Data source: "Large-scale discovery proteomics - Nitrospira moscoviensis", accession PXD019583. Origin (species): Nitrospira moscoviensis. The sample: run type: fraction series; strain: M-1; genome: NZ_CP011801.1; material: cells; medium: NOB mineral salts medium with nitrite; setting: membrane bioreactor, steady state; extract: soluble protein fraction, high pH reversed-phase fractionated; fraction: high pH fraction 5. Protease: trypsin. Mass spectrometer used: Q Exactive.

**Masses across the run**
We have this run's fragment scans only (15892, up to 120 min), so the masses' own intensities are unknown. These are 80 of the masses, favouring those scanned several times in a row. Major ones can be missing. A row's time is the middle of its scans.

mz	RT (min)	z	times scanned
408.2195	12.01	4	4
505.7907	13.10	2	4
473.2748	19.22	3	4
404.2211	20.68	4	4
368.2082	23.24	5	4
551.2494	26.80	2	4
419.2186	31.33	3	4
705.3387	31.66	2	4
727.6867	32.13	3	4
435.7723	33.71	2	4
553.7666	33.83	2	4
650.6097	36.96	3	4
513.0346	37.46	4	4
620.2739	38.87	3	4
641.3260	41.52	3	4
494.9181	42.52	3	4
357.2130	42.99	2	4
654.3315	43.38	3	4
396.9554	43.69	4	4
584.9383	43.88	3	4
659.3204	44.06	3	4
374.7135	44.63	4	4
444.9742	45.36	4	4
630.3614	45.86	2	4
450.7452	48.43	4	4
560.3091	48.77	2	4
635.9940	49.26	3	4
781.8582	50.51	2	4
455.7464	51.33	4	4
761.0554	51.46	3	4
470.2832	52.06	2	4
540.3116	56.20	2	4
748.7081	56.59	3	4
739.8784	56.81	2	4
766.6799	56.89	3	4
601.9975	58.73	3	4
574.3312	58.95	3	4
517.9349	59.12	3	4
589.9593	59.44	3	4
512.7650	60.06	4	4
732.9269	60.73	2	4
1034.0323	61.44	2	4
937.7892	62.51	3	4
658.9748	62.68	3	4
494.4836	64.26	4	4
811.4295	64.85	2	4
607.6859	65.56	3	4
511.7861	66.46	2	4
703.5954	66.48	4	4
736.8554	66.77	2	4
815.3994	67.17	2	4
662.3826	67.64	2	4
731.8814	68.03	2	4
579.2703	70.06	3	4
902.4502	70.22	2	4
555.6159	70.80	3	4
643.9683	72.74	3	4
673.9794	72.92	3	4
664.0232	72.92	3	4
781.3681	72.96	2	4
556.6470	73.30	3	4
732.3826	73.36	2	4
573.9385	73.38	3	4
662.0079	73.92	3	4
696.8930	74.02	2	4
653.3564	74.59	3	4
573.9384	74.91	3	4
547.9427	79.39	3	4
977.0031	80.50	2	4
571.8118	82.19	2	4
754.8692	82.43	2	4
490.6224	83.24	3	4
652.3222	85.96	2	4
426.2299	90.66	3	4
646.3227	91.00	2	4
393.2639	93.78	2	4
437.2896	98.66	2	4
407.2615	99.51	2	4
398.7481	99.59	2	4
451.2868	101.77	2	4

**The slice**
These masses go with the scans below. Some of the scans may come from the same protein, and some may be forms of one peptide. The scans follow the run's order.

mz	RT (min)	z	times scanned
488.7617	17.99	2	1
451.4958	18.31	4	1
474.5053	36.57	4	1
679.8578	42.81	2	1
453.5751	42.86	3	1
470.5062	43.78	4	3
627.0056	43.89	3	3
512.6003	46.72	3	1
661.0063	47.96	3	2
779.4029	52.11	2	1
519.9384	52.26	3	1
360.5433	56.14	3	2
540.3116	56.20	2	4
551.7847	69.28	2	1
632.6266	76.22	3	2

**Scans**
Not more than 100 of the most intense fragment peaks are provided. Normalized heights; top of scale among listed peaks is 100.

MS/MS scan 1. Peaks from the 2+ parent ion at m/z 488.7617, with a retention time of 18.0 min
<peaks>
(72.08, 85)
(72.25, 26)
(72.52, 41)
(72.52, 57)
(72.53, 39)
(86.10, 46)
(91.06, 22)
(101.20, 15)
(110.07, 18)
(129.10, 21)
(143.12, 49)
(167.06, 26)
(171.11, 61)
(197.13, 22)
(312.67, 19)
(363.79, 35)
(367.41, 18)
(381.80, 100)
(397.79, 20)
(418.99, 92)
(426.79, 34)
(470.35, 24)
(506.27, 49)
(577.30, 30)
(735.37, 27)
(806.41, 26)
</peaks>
Assignment: VAASAAPAYR 90%
Source protein: OsmC family protein (NITMOv2_0455, A0A0K2G7D7)
What each peak is: 72.08 = imm. V | 143.12 = a2 | 171.11 = b2 | 506.27 = y4 | 577.30 = y5 | 735.37 = y7 | 806.41 = y8

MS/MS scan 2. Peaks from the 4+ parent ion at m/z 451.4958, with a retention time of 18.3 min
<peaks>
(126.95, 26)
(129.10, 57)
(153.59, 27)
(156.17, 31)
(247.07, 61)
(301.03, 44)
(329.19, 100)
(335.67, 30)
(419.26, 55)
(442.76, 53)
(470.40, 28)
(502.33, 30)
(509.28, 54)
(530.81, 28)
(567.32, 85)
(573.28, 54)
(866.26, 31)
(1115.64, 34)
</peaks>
Assignment: RPKPSKPGDVAPPM[+15.9949]PGR 60%; alternatively another sequence or form 40%
Source protein: Pyruvate carboxylase subunit B (pycB, A0A0K2G978), if the peptide is right
What each peak is: 329.19 = y3 | 335.67 = y6 2+ | 509.28 = y5-CH4SO | 567.32 = b11 2+ | 573.28 = y5 | 1115.64 = b11-H2O

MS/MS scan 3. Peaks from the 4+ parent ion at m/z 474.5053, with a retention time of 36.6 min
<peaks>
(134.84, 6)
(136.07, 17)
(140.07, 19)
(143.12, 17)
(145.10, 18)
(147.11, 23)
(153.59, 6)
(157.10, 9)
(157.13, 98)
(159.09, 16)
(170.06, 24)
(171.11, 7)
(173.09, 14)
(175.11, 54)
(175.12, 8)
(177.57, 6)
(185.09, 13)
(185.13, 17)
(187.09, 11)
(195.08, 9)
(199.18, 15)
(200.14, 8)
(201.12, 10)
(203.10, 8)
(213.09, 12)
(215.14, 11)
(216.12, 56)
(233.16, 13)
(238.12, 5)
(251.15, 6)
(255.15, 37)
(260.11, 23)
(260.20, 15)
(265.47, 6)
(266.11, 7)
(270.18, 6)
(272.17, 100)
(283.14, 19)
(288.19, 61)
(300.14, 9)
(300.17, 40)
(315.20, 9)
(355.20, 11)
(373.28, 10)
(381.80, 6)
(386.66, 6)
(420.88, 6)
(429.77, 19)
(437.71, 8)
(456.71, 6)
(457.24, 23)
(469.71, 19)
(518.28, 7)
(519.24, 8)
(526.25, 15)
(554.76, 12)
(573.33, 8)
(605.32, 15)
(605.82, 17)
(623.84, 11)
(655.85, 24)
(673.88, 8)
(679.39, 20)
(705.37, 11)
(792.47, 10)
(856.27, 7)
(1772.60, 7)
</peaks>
Assignment: ALETAVTPRPM[+15.9949]SHDLIK 90%
Source protein: BFN domain-containing protein (NITMOv2_1763, A0A0K2GB60)
What each peak is: 147.11 = y1 | 157.13 = a2 | 185.13 = b2 | 260.20 = y2 | 373.28 = y3 | 605.32 = y10 2+ | 605.82 = y10 2+ iso1 | 623.84 = y11-CH4SO 2+ | 655.85 = y11 2+ | 705.37 = y12 2+

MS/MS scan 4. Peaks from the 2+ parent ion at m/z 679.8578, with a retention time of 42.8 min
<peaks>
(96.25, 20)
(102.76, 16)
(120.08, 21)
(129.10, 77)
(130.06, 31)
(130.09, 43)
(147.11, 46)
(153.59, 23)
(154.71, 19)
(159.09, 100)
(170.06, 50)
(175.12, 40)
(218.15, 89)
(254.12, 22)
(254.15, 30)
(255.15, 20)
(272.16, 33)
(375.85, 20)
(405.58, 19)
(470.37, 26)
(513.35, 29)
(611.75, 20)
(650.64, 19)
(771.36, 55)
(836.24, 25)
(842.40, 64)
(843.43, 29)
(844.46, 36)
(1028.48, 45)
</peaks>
Assignment: RSGQNLDAWLAK 90%
Source protein: BFN domain-containing protein (NITMOv2_1763, A0A0K2GB60)
What each peak is: 129.10 = y1-H2O | 130.09 = y1-NH3 | 147.11 = y1 | 159.09 = imm. W | 218.15 = y2 | 771.36 = b7 | 842.40 = b8 | 1028.48 = b9

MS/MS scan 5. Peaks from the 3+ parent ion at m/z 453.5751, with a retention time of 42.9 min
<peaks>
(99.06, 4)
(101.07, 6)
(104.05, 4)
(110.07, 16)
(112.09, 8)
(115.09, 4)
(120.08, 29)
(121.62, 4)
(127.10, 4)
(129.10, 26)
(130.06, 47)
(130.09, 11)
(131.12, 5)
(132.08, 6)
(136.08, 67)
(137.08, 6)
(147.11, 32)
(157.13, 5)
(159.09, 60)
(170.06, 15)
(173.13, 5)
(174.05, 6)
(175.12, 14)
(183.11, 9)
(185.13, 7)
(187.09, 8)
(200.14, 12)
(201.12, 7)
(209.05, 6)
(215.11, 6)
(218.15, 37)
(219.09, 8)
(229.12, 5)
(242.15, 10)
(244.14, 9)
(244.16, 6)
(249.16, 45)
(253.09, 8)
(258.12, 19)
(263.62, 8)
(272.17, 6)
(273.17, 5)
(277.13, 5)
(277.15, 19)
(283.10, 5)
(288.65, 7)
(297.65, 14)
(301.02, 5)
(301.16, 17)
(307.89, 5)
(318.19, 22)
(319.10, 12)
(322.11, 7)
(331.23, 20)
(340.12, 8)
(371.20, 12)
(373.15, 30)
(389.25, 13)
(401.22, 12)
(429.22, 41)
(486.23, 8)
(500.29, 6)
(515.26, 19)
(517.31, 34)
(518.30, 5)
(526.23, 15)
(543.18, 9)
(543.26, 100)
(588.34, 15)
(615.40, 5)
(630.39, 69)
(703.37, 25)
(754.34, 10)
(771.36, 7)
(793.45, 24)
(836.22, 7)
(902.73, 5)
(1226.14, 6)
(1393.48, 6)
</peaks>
The same neutral mass as scan 4, in a different charge state and at about the same time. Shared peaks include that scan's b7, y1 and y2.
Assignment: RSGQNLDAWLAK 99%
Source protein: BFN domain-containing protein (NITMOv2_1763, A0A0K2GB60)
What each peak is: 101.07 = imm. Q | 112.09 = imm. R-NH3 | 129.10 = y1-H2O | 130.09 = y1-NH3 | 147.11 = y1 | 159.09 = imm. W | 200.14 = y2-H2O | 215.11 = b4 2+ | 218.15 = y2 | 244.14 = b2 | 263.62 = b5-NH3 2+ | 273.17 = a3 | 301.16 = b3 | 331.23 = y3 | 371.20 = internal AWL | 373.15 = internal DAW | 401.22 = a4 | 429.22 = b4 | 486.23 = internal LDAW | 500.29 = y4-NH3 | 515.26 = a5 | 517.31 = y4 | 526.23 = b5-NH3 | 543.26 = b5 | 588.34 = y5 | 703.37 = y6 | 754.34 = b7-NH3 | 771.36 = b7

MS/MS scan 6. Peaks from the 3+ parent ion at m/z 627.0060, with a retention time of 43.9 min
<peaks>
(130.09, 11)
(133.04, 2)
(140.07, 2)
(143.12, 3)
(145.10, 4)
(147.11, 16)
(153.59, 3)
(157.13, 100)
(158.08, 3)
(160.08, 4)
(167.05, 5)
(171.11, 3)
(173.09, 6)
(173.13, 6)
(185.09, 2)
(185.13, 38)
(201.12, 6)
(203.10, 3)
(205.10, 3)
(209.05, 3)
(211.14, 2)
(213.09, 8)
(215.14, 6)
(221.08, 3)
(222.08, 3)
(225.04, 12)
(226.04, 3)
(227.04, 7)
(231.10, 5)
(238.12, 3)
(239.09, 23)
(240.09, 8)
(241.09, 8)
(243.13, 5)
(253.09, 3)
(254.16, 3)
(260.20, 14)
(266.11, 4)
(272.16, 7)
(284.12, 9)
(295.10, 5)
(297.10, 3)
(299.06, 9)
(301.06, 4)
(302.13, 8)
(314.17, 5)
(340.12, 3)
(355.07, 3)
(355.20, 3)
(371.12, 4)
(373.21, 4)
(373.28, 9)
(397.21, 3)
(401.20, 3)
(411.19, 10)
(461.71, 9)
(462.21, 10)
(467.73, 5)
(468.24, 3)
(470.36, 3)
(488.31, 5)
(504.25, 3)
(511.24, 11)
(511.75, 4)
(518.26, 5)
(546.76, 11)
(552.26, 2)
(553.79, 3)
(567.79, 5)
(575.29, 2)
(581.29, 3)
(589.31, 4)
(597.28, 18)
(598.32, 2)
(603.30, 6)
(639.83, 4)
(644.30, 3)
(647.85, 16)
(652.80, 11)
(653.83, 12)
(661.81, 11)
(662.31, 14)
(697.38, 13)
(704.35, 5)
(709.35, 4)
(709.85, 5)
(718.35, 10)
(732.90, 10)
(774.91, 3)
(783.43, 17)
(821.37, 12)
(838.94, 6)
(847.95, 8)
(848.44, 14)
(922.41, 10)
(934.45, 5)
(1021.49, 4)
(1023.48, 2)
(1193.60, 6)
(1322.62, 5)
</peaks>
Relative to scan 3, the neutral mass is about 16.00 Da lighter. The peaks in common include that scan's b2, y1, y2 and y3. Shifted by that mass, divided by the ion's charge: scan 3's y11 2+ to 647.85, y12 2+ to 697.38.
Assignment: ALETAVTPRPMSHDLIK 99%
Source protein: BFN domain-containing protein (NITMOv2_1763, A0A0K2GB60)
What each peak is: 130.09 = y1-NH3 | 147.11 = y1 | 157.13 = a2 | 185.13 = b2 | 260.20 = y2 | 272.16 = internal TAV | 284.12 = internal ETA-H2O | 302.13 = internal ETA | 314.17 = b3 | 340.12 = internal SHD | 373.21 = internal TAVT | 373.28 = y3 | 397.21 = b4-H2O | 401.20 = internal ETAV | 468.24 = b5-H2O | 488.31 = y4 | 647.85 = y11 2+ | 697.38 = y12 2+ | 732.90 = y13 2+ | 774.91 = y14-NH3 2+ | 783.43 = b8 | 838.94 = y15-H2O 2+ | 847.95 = y15 2+ | 848.44 = y15 2+ iso1

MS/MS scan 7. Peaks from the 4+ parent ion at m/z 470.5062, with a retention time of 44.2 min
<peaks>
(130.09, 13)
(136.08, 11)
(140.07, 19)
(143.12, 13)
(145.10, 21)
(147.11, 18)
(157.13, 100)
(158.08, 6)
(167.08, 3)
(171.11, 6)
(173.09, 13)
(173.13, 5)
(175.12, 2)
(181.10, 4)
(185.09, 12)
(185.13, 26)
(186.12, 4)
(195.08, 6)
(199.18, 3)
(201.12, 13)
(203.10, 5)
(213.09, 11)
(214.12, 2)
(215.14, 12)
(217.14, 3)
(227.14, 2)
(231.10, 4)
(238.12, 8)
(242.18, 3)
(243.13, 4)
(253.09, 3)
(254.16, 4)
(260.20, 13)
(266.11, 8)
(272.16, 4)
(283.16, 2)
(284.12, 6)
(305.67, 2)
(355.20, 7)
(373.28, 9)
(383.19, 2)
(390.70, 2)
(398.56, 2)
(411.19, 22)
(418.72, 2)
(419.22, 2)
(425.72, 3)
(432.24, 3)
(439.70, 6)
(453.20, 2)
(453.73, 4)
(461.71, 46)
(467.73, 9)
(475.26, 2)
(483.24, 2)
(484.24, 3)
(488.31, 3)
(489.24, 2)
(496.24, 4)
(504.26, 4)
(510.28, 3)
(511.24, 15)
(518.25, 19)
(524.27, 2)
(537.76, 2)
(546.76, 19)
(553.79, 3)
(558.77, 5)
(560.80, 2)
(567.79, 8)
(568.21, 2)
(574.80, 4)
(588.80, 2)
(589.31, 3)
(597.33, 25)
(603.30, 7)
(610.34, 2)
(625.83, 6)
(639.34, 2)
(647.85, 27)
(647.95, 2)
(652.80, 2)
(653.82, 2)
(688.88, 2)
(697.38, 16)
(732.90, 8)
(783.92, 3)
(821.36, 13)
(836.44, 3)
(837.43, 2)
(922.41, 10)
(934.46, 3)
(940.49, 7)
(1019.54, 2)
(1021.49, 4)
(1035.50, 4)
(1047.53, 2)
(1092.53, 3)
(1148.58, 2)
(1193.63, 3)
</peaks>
Same neutral mass as scan 6, in a different charge state and at about the same time. Shared peaks include that scan's b2, y1, y2, y3, y4, y11 2+, y12 2+ and y13 2+.
Assignment: ALETAVTPRPMSHDLIK 99%
Source protein: BFN domain-containing protein (NITMOv2_1763, A0A0K2GB60)
What each peak is: 130.09 = y1-NH3 | 147.11 = y1 | 157.13 = a2 | 185.13 = b2 | 242.18 = y2-H2O | 260.20 = y2 | 272.16 = internal TAV | 373.28 = y3 | 398.56 = y10 3+ | 432.24 = y11 3+ | 488.31 = y4 | 510.28 = b10-NH3 2+ | 568.21 = internal PMSHD | 588.80 = y10-NH3 2+ | 597.33 = y10 2+ | 639.34 = y11-NH3 2+ | 647.85 = y11 2+ | 688.88 = y12-NH3 2+ | 697.38 = y12 2+ | 732.90 = y13 2+ | 940.49 = y8 | 1019.54 = b10-NH3 | 1193.63 = y10

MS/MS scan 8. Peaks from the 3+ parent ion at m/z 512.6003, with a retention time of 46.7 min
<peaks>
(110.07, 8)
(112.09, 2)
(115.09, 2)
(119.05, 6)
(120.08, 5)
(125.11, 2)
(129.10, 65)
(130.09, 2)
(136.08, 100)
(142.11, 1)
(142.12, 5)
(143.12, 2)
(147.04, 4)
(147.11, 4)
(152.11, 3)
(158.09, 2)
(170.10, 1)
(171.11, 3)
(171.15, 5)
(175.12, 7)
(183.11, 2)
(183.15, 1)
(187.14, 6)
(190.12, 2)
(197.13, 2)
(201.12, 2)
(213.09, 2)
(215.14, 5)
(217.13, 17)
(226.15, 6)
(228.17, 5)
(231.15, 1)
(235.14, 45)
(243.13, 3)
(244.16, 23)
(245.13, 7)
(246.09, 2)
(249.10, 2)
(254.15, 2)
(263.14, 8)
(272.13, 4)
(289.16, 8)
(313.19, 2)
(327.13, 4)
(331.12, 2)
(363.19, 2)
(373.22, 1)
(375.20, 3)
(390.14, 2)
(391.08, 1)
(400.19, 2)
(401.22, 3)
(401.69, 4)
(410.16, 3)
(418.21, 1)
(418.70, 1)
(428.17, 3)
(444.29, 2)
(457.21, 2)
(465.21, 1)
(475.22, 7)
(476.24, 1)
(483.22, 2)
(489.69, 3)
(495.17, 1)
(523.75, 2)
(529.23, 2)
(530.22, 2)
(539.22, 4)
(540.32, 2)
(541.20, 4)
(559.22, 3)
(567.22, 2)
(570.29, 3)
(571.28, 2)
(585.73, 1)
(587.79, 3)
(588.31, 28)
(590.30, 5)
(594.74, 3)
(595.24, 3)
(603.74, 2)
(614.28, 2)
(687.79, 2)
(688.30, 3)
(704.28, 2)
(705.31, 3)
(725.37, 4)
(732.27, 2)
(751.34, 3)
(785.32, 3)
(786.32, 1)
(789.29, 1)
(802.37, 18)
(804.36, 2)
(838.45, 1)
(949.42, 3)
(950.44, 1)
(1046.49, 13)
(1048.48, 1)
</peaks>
Assignment: YVVKPFPDNTMPK 99%
Source protein: Putative dihem cytochrome c (NITMOv2_3642, A0A0K2GGR8)
What each peak is: 120.08 = imm. F | 129.10 = y1-H2O | 130.09 = y1-NH3 | 136.08 = imm. Y | 147.11 = y1 | 213.09 = internal PD | 226.15 = y2-H2O | 228.17 = internal VK | 235.14 = a2 | 244.16 = y2 | 245.13 = b2-H2O | 263.14 = b2 | 327.13 = internal PDN | 331.12 = internal DNT | 373.22 = internal KPF | 375.20 = y3 | 401.69 = y7 2+ | 428.17 = internal PDNT | 457.21 = internal PFPD | 475.22 = y8 2+ | 523.75 = y9 2+ | 559.22 = internal PDNTM | 587.79 = y10 2+ | 590.30 = y5 | 802.37 = y7 | 1046.49 = y9

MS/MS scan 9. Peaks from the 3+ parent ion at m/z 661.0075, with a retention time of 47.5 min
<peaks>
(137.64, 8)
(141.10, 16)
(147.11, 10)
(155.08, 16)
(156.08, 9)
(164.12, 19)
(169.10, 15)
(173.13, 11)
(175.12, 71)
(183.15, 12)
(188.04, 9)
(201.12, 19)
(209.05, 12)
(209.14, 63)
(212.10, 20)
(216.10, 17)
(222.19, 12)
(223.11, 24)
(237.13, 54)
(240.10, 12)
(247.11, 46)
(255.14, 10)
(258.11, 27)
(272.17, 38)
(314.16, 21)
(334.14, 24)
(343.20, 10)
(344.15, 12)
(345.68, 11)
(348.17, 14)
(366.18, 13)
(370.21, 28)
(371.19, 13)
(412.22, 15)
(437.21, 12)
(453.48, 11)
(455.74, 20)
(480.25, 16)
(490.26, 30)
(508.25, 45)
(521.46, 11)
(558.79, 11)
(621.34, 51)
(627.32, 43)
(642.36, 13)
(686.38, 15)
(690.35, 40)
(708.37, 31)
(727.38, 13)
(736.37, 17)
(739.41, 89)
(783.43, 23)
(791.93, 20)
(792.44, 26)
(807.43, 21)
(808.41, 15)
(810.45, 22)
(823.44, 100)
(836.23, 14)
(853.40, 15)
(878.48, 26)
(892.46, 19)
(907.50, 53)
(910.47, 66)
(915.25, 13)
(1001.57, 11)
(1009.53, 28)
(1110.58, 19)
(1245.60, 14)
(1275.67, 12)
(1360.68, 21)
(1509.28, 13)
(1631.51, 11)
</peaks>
Assignment: HVEAAISYTVSPVHSIDR 99%
Source protein: Pyruvate carboxylase subunit B (pycB, A0A0K2G978)
What each peak is: 173.13 = internal IS-CO | 175.12 = y1 | 201.12 = internal IS | 209.14 = a2 | 237.13 = b2 | 314.16 = y5 2+ | 345.68 = b7-H2O 2+ | 348.17 = b3-H2O | 366.18 = b3 | 371.19 = internal VEAA | 412.22 = y7 2+ | 437.21 = b4 | 455.74 = y8 2+ | 480.25 = a5 | 490.26 = y4 | 508.25 = b5 | 621.34 = b6 | 627.32 = y5 | 690.35 = b7-H2O | 708.37 = b7 | 823.44 = y7 | 853.40 = b8-H2O | 892.46 = y8-H2O | 910.47 = y8 | 1009.53 = y9 | 1110.58 = y10 | 1360.68 = y12

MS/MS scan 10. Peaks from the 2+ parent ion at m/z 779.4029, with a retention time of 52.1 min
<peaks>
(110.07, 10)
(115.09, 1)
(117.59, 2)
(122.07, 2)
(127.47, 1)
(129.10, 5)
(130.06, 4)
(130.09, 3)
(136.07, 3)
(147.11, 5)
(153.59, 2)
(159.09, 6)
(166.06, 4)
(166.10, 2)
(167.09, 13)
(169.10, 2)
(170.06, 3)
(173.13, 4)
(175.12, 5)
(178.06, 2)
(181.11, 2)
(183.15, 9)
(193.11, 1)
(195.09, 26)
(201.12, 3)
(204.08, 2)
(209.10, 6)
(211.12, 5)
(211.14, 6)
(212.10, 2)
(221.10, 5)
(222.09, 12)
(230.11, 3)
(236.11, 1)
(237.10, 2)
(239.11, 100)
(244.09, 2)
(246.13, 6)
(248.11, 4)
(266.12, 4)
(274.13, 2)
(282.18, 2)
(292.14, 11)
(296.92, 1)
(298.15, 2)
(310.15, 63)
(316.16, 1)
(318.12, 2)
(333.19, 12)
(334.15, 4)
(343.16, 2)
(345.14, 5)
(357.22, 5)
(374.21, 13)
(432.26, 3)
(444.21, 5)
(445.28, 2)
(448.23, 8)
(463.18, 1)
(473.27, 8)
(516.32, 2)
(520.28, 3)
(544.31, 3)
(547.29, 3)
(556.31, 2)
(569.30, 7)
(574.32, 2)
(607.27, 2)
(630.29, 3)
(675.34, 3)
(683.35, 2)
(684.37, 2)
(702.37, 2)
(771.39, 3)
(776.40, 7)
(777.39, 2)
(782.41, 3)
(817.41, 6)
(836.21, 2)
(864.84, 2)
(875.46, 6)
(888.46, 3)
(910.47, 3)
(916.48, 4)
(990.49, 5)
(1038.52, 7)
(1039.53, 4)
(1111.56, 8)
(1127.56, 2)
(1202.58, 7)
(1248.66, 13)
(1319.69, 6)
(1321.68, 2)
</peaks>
Assignment: THAPIYVTQDVWK 99%
Source protein: BFN domain-containing protein (NITMOv2_1763, A0A0K2GB60)
What each peak is: 110.07 = imm. H | 129.10 = y1-H2O | 130.09 = y1-NH3 | 136.07 = imm. Y | 147.11 = y1 | 159.09 = imm. W | 169.10 = internal AP | 181.11 = internal HA-CO | 183.15 = internal PI-CO | 209.10 = internal HA | 211.12 = a2 | 211.14 = internal PI | 212.10 = internal TQ-H2O | 221.10 = b2-H2O | 230.11 = internal TQ | 239.11 = b2 | 244.09 = internal QD | 292.14 = b3-H2O | 310.15 = b3 | 316.16 = y2-NH3 | 333.19 = y2 | 343.16 = internal QDV | 345.14 = internal TQD | 374.21 = internal PIY | 432.26 = y3 | 444.21 = internal VTQD | 473.27 = internal PIYV | 520.28 = b5 | 547.29 = y4 | 574.32 = internal PIYVT | 675.34 = y5 | 683.35 = b6 | 702.37 = internal PIYVTQ | 776.40 = y6 | 782.41 = b7 | 875.46 = y7 | 1038.52 = y8 | 1248.66 = y10 | 1319.69 = y11
Likely co-fragmented peptide: SIRPDATAIADLC[+57.0215]R [z=2] - 175.12 = y1 | 201.12 = b2 | 357.22 = b3 | 448.23 = y3 | 569.30 = b5 | 1111.56 = b11 | 1202.58 = y11

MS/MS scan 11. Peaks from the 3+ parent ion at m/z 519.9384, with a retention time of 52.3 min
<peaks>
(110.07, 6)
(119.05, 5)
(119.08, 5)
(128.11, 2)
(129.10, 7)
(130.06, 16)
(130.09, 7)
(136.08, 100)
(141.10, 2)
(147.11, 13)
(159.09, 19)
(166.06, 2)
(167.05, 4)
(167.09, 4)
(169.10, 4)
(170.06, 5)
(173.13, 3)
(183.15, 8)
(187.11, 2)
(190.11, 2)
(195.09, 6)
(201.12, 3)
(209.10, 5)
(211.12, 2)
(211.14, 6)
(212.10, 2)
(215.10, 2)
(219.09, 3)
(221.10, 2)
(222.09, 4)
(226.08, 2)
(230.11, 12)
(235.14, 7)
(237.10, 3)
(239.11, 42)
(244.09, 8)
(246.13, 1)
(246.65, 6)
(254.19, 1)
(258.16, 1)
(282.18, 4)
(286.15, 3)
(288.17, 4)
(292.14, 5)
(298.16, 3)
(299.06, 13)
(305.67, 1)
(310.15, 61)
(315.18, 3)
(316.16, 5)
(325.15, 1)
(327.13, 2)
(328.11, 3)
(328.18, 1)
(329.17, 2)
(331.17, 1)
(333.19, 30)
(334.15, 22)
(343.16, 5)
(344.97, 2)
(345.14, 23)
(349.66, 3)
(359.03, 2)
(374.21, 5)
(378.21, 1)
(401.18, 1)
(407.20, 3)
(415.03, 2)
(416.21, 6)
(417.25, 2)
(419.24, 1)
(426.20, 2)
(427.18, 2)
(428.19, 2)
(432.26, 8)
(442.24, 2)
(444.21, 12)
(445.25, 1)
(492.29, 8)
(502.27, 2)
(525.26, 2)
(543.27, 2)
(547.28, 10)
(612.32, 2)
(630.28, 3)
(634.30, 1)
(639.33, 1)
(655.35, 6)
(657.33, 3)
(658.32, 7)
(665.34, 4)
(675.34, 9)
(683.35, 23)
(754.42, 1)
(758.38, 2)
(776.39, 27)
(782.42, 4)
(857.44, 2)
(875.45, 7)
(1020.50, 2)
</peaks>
The same neutral mass as scan 10, in a different charge state and at about the same time. The peaks in common include scan 10's b7, y1, y2, y3, y4, y5, y6 and y7.
Assignment: THAPIYVTQDVWK 99%
Source protein: BFN domain-containing protein (NITMOv2_1763, A0A0K2GB60)
What each peak is: 110.07 = imm. H | 129.10 = y1-H2O | 130.09 = y1-NH3 | 136.08 = imm. Y | 141.10 = internal AP-CO | 147.11 = y1 | 159.09 = imm. W | 169.10 = internal AP | 173.13 = internal VT-CO | 183.15 = internal PI-CO | 187.11 = internal DV-CO | 201.12 = internal VT | 209.10 = internal HA | 211.12 = a2 | 211.14 = internal PI | 212.10 = internal TQ-H2O | 215.10 = internal DV | 221.10 = b2-H2O | 230.11 = internal TQ | 239.11 = b2 | 244.09 = internal QD | 258.16 = internal VW-CO | 282.18 = internal API | 286.15 = internal VW | 292.14 = b3-H2O | 310.15 = b3 | 315.18 = y2-H2O | 316.16 = y2-NH3 | 327.13 = internal TQD-H2O | 329.17 = y5-H2O 2+ | 333.19 = y2 | 343.16 = internal QDV | 345.14 = internal TQD | 374.21 = internal PIY | 401.18 = internal DVW | 407.20 = b4 | 419.24 = internal HAPI | 432.26 = y3 | 442.24 = b8 2+ | 444.21 = internal VTQD | 502.27 = b5-H2O | 547.28 = y4 | 655.35 = a6 | 657.33 = y5-H2O | 658.32 = y5-NH3 | 665.34 = b6-H2O | 675.34 = y5 | 683.35 = b6 | 754.42 = a7 | 758.38 = y6-H2O | 776.39 = y6 | 782.42 = b7 | 875.45 = y7 | 1020.50 = y8-H2O

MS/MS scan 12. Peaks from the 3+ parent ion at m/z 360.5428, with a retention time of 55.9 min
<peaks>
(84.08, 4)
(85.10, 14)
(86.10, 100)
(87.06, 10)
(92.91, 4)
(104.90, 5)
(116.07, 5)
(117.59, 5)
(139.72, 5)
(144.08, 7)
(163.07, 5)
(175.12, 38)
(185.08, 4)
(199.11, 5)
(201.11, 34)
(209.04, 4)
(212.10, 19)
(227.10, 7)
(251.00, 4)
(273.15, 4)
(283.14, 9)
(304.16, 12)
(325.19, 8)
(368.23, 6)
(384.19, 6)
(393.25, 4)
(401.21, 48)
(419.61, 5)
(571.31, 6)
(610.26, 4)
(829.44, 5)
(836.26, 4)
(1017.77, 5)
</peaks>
Assignment: APNLLGLPER 99%
Source protein: Putative dihem cytochrome c (NITMOv2_3642, A0A0K2GGR8)
What each peak is: 86.10 = imm. L/I | 87.06 = imm. N | 175.12 = y1 | 199.11 = internal PE-CO | 201.11 = y3 2+ | 212.10 = internal PN | 227.10 = internal PE | 283.14 = b3 | 304.16 = y2 | 325.19 = internal PNL | 384.19 = y3-NH3 | 401.21 = y3 | 571.31 = y5

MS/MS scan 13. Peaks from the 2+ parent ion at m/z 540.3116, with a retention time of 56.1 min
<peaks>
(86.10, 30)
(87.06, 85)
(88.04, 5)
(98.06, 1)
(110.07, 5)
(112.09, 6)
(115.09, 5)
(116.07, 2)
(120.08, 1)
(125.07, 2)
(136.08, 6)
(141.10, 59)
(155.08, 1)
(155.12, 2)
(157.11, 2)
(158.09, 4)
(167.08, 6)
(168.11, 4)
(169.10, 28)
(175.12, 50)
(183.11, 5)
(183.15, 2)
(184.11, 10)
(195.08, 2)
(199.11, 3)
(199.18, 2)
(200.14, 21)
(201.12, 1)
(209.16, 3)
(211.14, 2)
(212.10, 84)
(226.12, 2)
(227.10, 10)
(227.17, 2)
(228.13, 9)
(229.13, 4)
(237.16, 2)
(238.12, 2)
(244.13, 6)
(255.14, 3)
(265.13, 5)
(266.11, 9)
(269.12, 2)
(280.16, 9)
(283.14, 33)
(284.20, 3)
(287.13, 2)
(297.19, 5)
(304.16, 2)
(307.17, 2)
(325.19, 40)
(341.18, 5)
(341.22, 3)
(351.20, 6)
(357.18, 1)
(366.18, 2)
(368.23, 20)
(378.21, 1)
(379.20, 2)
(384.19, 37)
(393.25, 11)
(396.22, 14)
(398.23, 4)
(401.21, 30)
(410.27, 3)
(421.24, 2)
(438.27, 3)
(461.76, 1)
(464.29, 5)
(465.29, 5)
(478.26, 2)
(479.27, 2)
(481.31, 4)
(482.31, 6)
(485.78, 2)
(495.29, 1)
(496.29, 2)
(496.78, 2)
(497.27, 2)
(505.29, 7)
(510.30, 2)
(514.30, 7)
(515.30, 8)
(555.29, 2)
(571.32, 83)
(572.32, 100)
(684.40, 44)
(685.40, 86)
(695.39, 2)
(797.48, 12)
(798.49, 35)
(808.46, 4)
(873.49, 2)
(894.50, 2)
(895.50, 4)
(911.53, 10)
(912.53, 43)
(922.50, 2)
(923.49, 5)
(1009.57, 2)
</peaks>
The same neutral mass as scan 12, at another charge and at about the same time. The peaks in common include that scan's b3, y1, y2, y3 and y5.
Assignment: APNLLGLPER 99%
Source protein: Putative dihem cytochrome c (NITMOv2_3642, A0A0K2GGR8)
What each peak is: 86.10 = imm. L/I | 87.06 = imm. N | 112.09 = imm. R-NH3 | 141.10 = a2 | 157.11 = y1-H2O | 158.09 = y1-NH3 | 169.10 = b2 | 175.12 = y1 | 255.14 = a3 | 265.13 = b3-H2O | 266.11 = b3-NH3 | 283.14 = b3 | 284.20 = internal LLG | 287.13 = y2-NH3 | 304.16 = y2 | 325.19 = internal PNL | 341.22 = internal NLL | 368.23 = a4 | 378.21 = b4-H2O | 379.20 = b4-NH3 | 384.19 = y3-NH3 | 396.22 = b4 | 401.21 = y3 | 438.27 = internal PNLL | 495.29 = internal PNLLG | 514.30 = y4 | 571.32 = y5 | 684.40 = y6 | 797.48 = y7 | 894.50 = y8-NH3 | 911.53 = y8

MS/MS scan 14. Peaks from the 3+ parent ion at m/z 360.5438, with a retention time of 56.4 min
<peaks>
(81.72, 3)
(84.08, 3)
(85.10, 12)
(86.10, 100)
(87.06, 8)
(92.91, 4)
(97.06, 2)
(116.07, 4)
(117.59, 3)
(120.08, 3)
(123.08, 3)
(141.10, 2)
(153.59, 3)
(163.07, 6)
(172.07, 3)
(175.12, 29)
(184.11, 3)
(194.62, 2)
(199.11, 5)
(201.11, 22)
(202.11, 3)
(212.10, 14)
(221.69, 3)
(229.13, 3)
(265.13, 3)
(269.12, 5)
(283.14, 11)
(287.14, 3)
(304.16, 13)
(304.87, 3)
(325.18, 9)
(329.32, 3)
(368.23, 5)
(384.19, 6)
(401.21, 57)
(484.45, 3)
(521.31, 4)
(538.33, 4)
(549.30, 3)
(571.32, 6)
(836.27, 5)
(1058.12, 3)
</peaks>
The same neutral mass as scan 13, at another charge and at about the same time. Recurring here: scan 13's b3, y1, y2, y3 and y5.
Assignment: APNLLGLPER 99%
Source protein: Putative dihem cytochrome c (NITMOv2_3642, A0A0K2GGR8)
What each peak is: 86.10 = imm. L/I | 87.06 = imm. N | 141.10 = a2 | 175.12 = y1 | 184.11 = internal PN-CO | 201.11 = y3 2+ | 212.10 = internal PN | 265.13 = b3-H2O | 283.14 = b3 | 287.14 = y2-NH3 | 304.16 = y2 | 325.18 = internal PNL | 384.19 = y3-NH3 | 401.21 = y3 | 549.30 = b6-NH3 | 571.32 = y5

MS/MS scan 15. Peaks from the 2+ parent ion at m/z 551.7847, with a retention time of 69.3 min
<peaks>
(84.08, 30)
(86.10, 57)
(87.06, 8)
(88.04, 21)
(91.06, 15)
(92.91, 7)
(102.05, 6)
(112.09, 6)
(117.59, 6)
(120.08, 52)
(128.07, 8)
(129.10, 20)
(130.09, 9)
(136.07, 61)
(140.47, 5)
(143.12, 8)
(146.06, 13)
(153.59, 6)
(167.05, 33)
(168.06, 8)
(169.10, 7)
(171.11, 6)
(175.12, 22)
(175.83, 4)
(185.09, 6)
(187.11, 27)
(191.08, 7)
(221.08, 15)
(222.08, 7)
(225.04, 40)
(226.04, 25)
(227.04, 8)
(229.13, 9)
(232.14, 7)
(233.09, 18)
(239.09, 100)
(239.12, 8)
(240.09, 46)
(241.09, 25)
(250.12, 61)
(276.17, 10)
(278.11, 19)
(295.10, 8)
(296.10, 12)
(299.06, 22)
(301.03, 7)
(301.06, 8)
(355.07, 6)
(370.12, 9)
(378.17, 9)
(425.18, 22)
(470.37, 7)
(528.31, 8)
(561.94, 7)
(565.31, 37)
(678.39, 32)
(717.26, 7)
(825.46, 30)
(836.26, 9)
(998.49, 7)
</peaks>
Assignment: NYFLGLYGR 99%
Source protein: Pyruvate carboxylase subunit B (pycB, A0A0K2G978)
What each peak is: 86.10 = imm. L/I | 87.06 = a1 | 112.09 = imm. R-NH3 | 120.08 = imm. F | 136.07 = imm. Y | 175.12 = y1 | 232.14 = y2 | 250.12 = a2 | 278.11 = b2 | 378.17 = y3-NH3 | 425.18 = b3 | 565.31 = y5 | 678.39 = y6 | 825.46 = y7

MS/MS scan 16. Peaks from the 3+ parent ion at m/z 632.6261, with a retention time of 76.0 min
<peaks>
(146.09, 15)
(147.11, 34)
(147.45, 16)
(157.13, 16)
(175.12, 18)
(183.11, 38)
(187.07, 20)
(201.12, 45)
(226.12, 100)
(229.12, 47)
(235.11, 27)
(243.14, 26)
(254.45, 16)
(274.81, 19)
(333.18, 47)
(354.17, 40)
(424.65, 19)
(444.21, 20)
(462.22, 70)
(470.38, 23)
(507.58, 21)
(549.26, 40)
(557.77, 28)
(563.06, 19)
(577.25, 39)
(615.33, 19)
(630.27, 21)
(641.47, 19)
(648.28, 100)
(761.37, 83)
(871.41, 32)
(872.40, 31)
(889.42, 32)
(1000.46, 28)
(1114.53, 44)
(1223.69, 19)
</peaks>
Assignment: LDFSSMTPQQLADEGEK 99%
Source protein: Putative dihem cytochrome c (NITMOv2_3642, A0A0K2GGR8)
What each peak is: 147.11 = y1 | 187.07 = internal AD | 201.12 = a2 | 226.12 = internal PQ | 229.12 = b2 | 235.11 = internal FS | 333.18 = y3 | 354.17 = internal PQQ | 444.21 = y4-H2O | 462.22 = y4 | 549.26 = y10-NH3 2+ | 557.77 = y10 2+ | 577.25 = y5 | 630.27 = y6-H2O | 648.28 = y6 | 761.37 = y7 | 871.41 = y8-H2O | 872.40 = y8-NH3 | 889.42 = y8 | 1000.46 = y9-NH3 | 1114.53 = y10

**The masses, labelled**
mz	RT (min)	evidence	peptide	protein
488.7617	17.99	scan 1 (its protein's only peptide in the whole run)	VAASAAPAYR	OsmC family protein (A0A0K2G7D7) (rests on one peptide)
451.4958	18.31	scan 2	RPKPSKPGDVAPPM[+15.9949]PGR (uncertain)	pycB, if the peptide is right
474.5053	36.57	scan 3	ALETAVTPRPM[+15.9949]SHDLIK	BFN domain-containing protein (A0A0K2GB60)
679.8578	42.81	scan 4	RSGQNLDAWLAK	BFN domain-containing protein (A0A0K2GB60)
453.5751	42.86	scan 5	RSGQNLDAWLAK	BFN domain-containing protein (A0A0K2GB60)
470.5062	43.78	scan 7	ALETAVTPRPMSHDLIK	BFN domain-containing protein (A0A0K2GB60)
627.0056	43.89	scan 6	ALETAVTPRPMSHDLIK	BFN domain-containing protein (A0A0K2GB60)
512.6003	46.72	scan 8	YVVKPFPDNTMPK	Putative dihem cytochrome c (A0A0K2GGR8)
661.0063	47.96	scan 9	HVEAAISYTVSPVHSIDR	pycB
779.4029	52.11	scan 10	THAPIYVTQDVWK	BFN domain-containing protein (A0A0K2GB60)
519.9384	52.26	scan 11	THAPIYVTQDVWK	BFN domain-containing protein (A0A0K2GB60)
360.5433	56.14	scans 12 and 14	APNLLGLPER	Putative dihem cytochrome c (A0A0K2GGR8)
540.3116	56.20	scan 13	APNLLGLPER	Putative dihem cytochrome c (A0A0K2GGR8)
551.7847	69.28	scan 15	NYFLGLYGR	pycB
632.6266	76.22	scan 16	LDFSSMTPQQLADEGEK	Putative dihem cytochrome c (A0A0K2GGR8)

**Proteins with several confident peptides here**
- Scans 3, 4, 5, 6, 7, 10 and 11: 3 peptides of BFN domain-containing protein (NITMOv2_1763, A0A0K2GB60). These scans cover residues 58-74, 126-138 and 140-151 of its 162 residues.
- Scans 8, 12, 13, 14 and 16: 3 peptides of Putative dihem cytochrome c (NITMOv2_3642, A0A0K2GGR8). These scans cover residues 130-146, 181-190 and 394-406 of its 437 residues.
- Scans 9 and 15: 2 peptides of Pyruvate carboxylase subunit B (pycB, A0A0K2G978). These scans cover residues 179-196 and 408-416 of its 651 residues. Scan 2 may belong here too.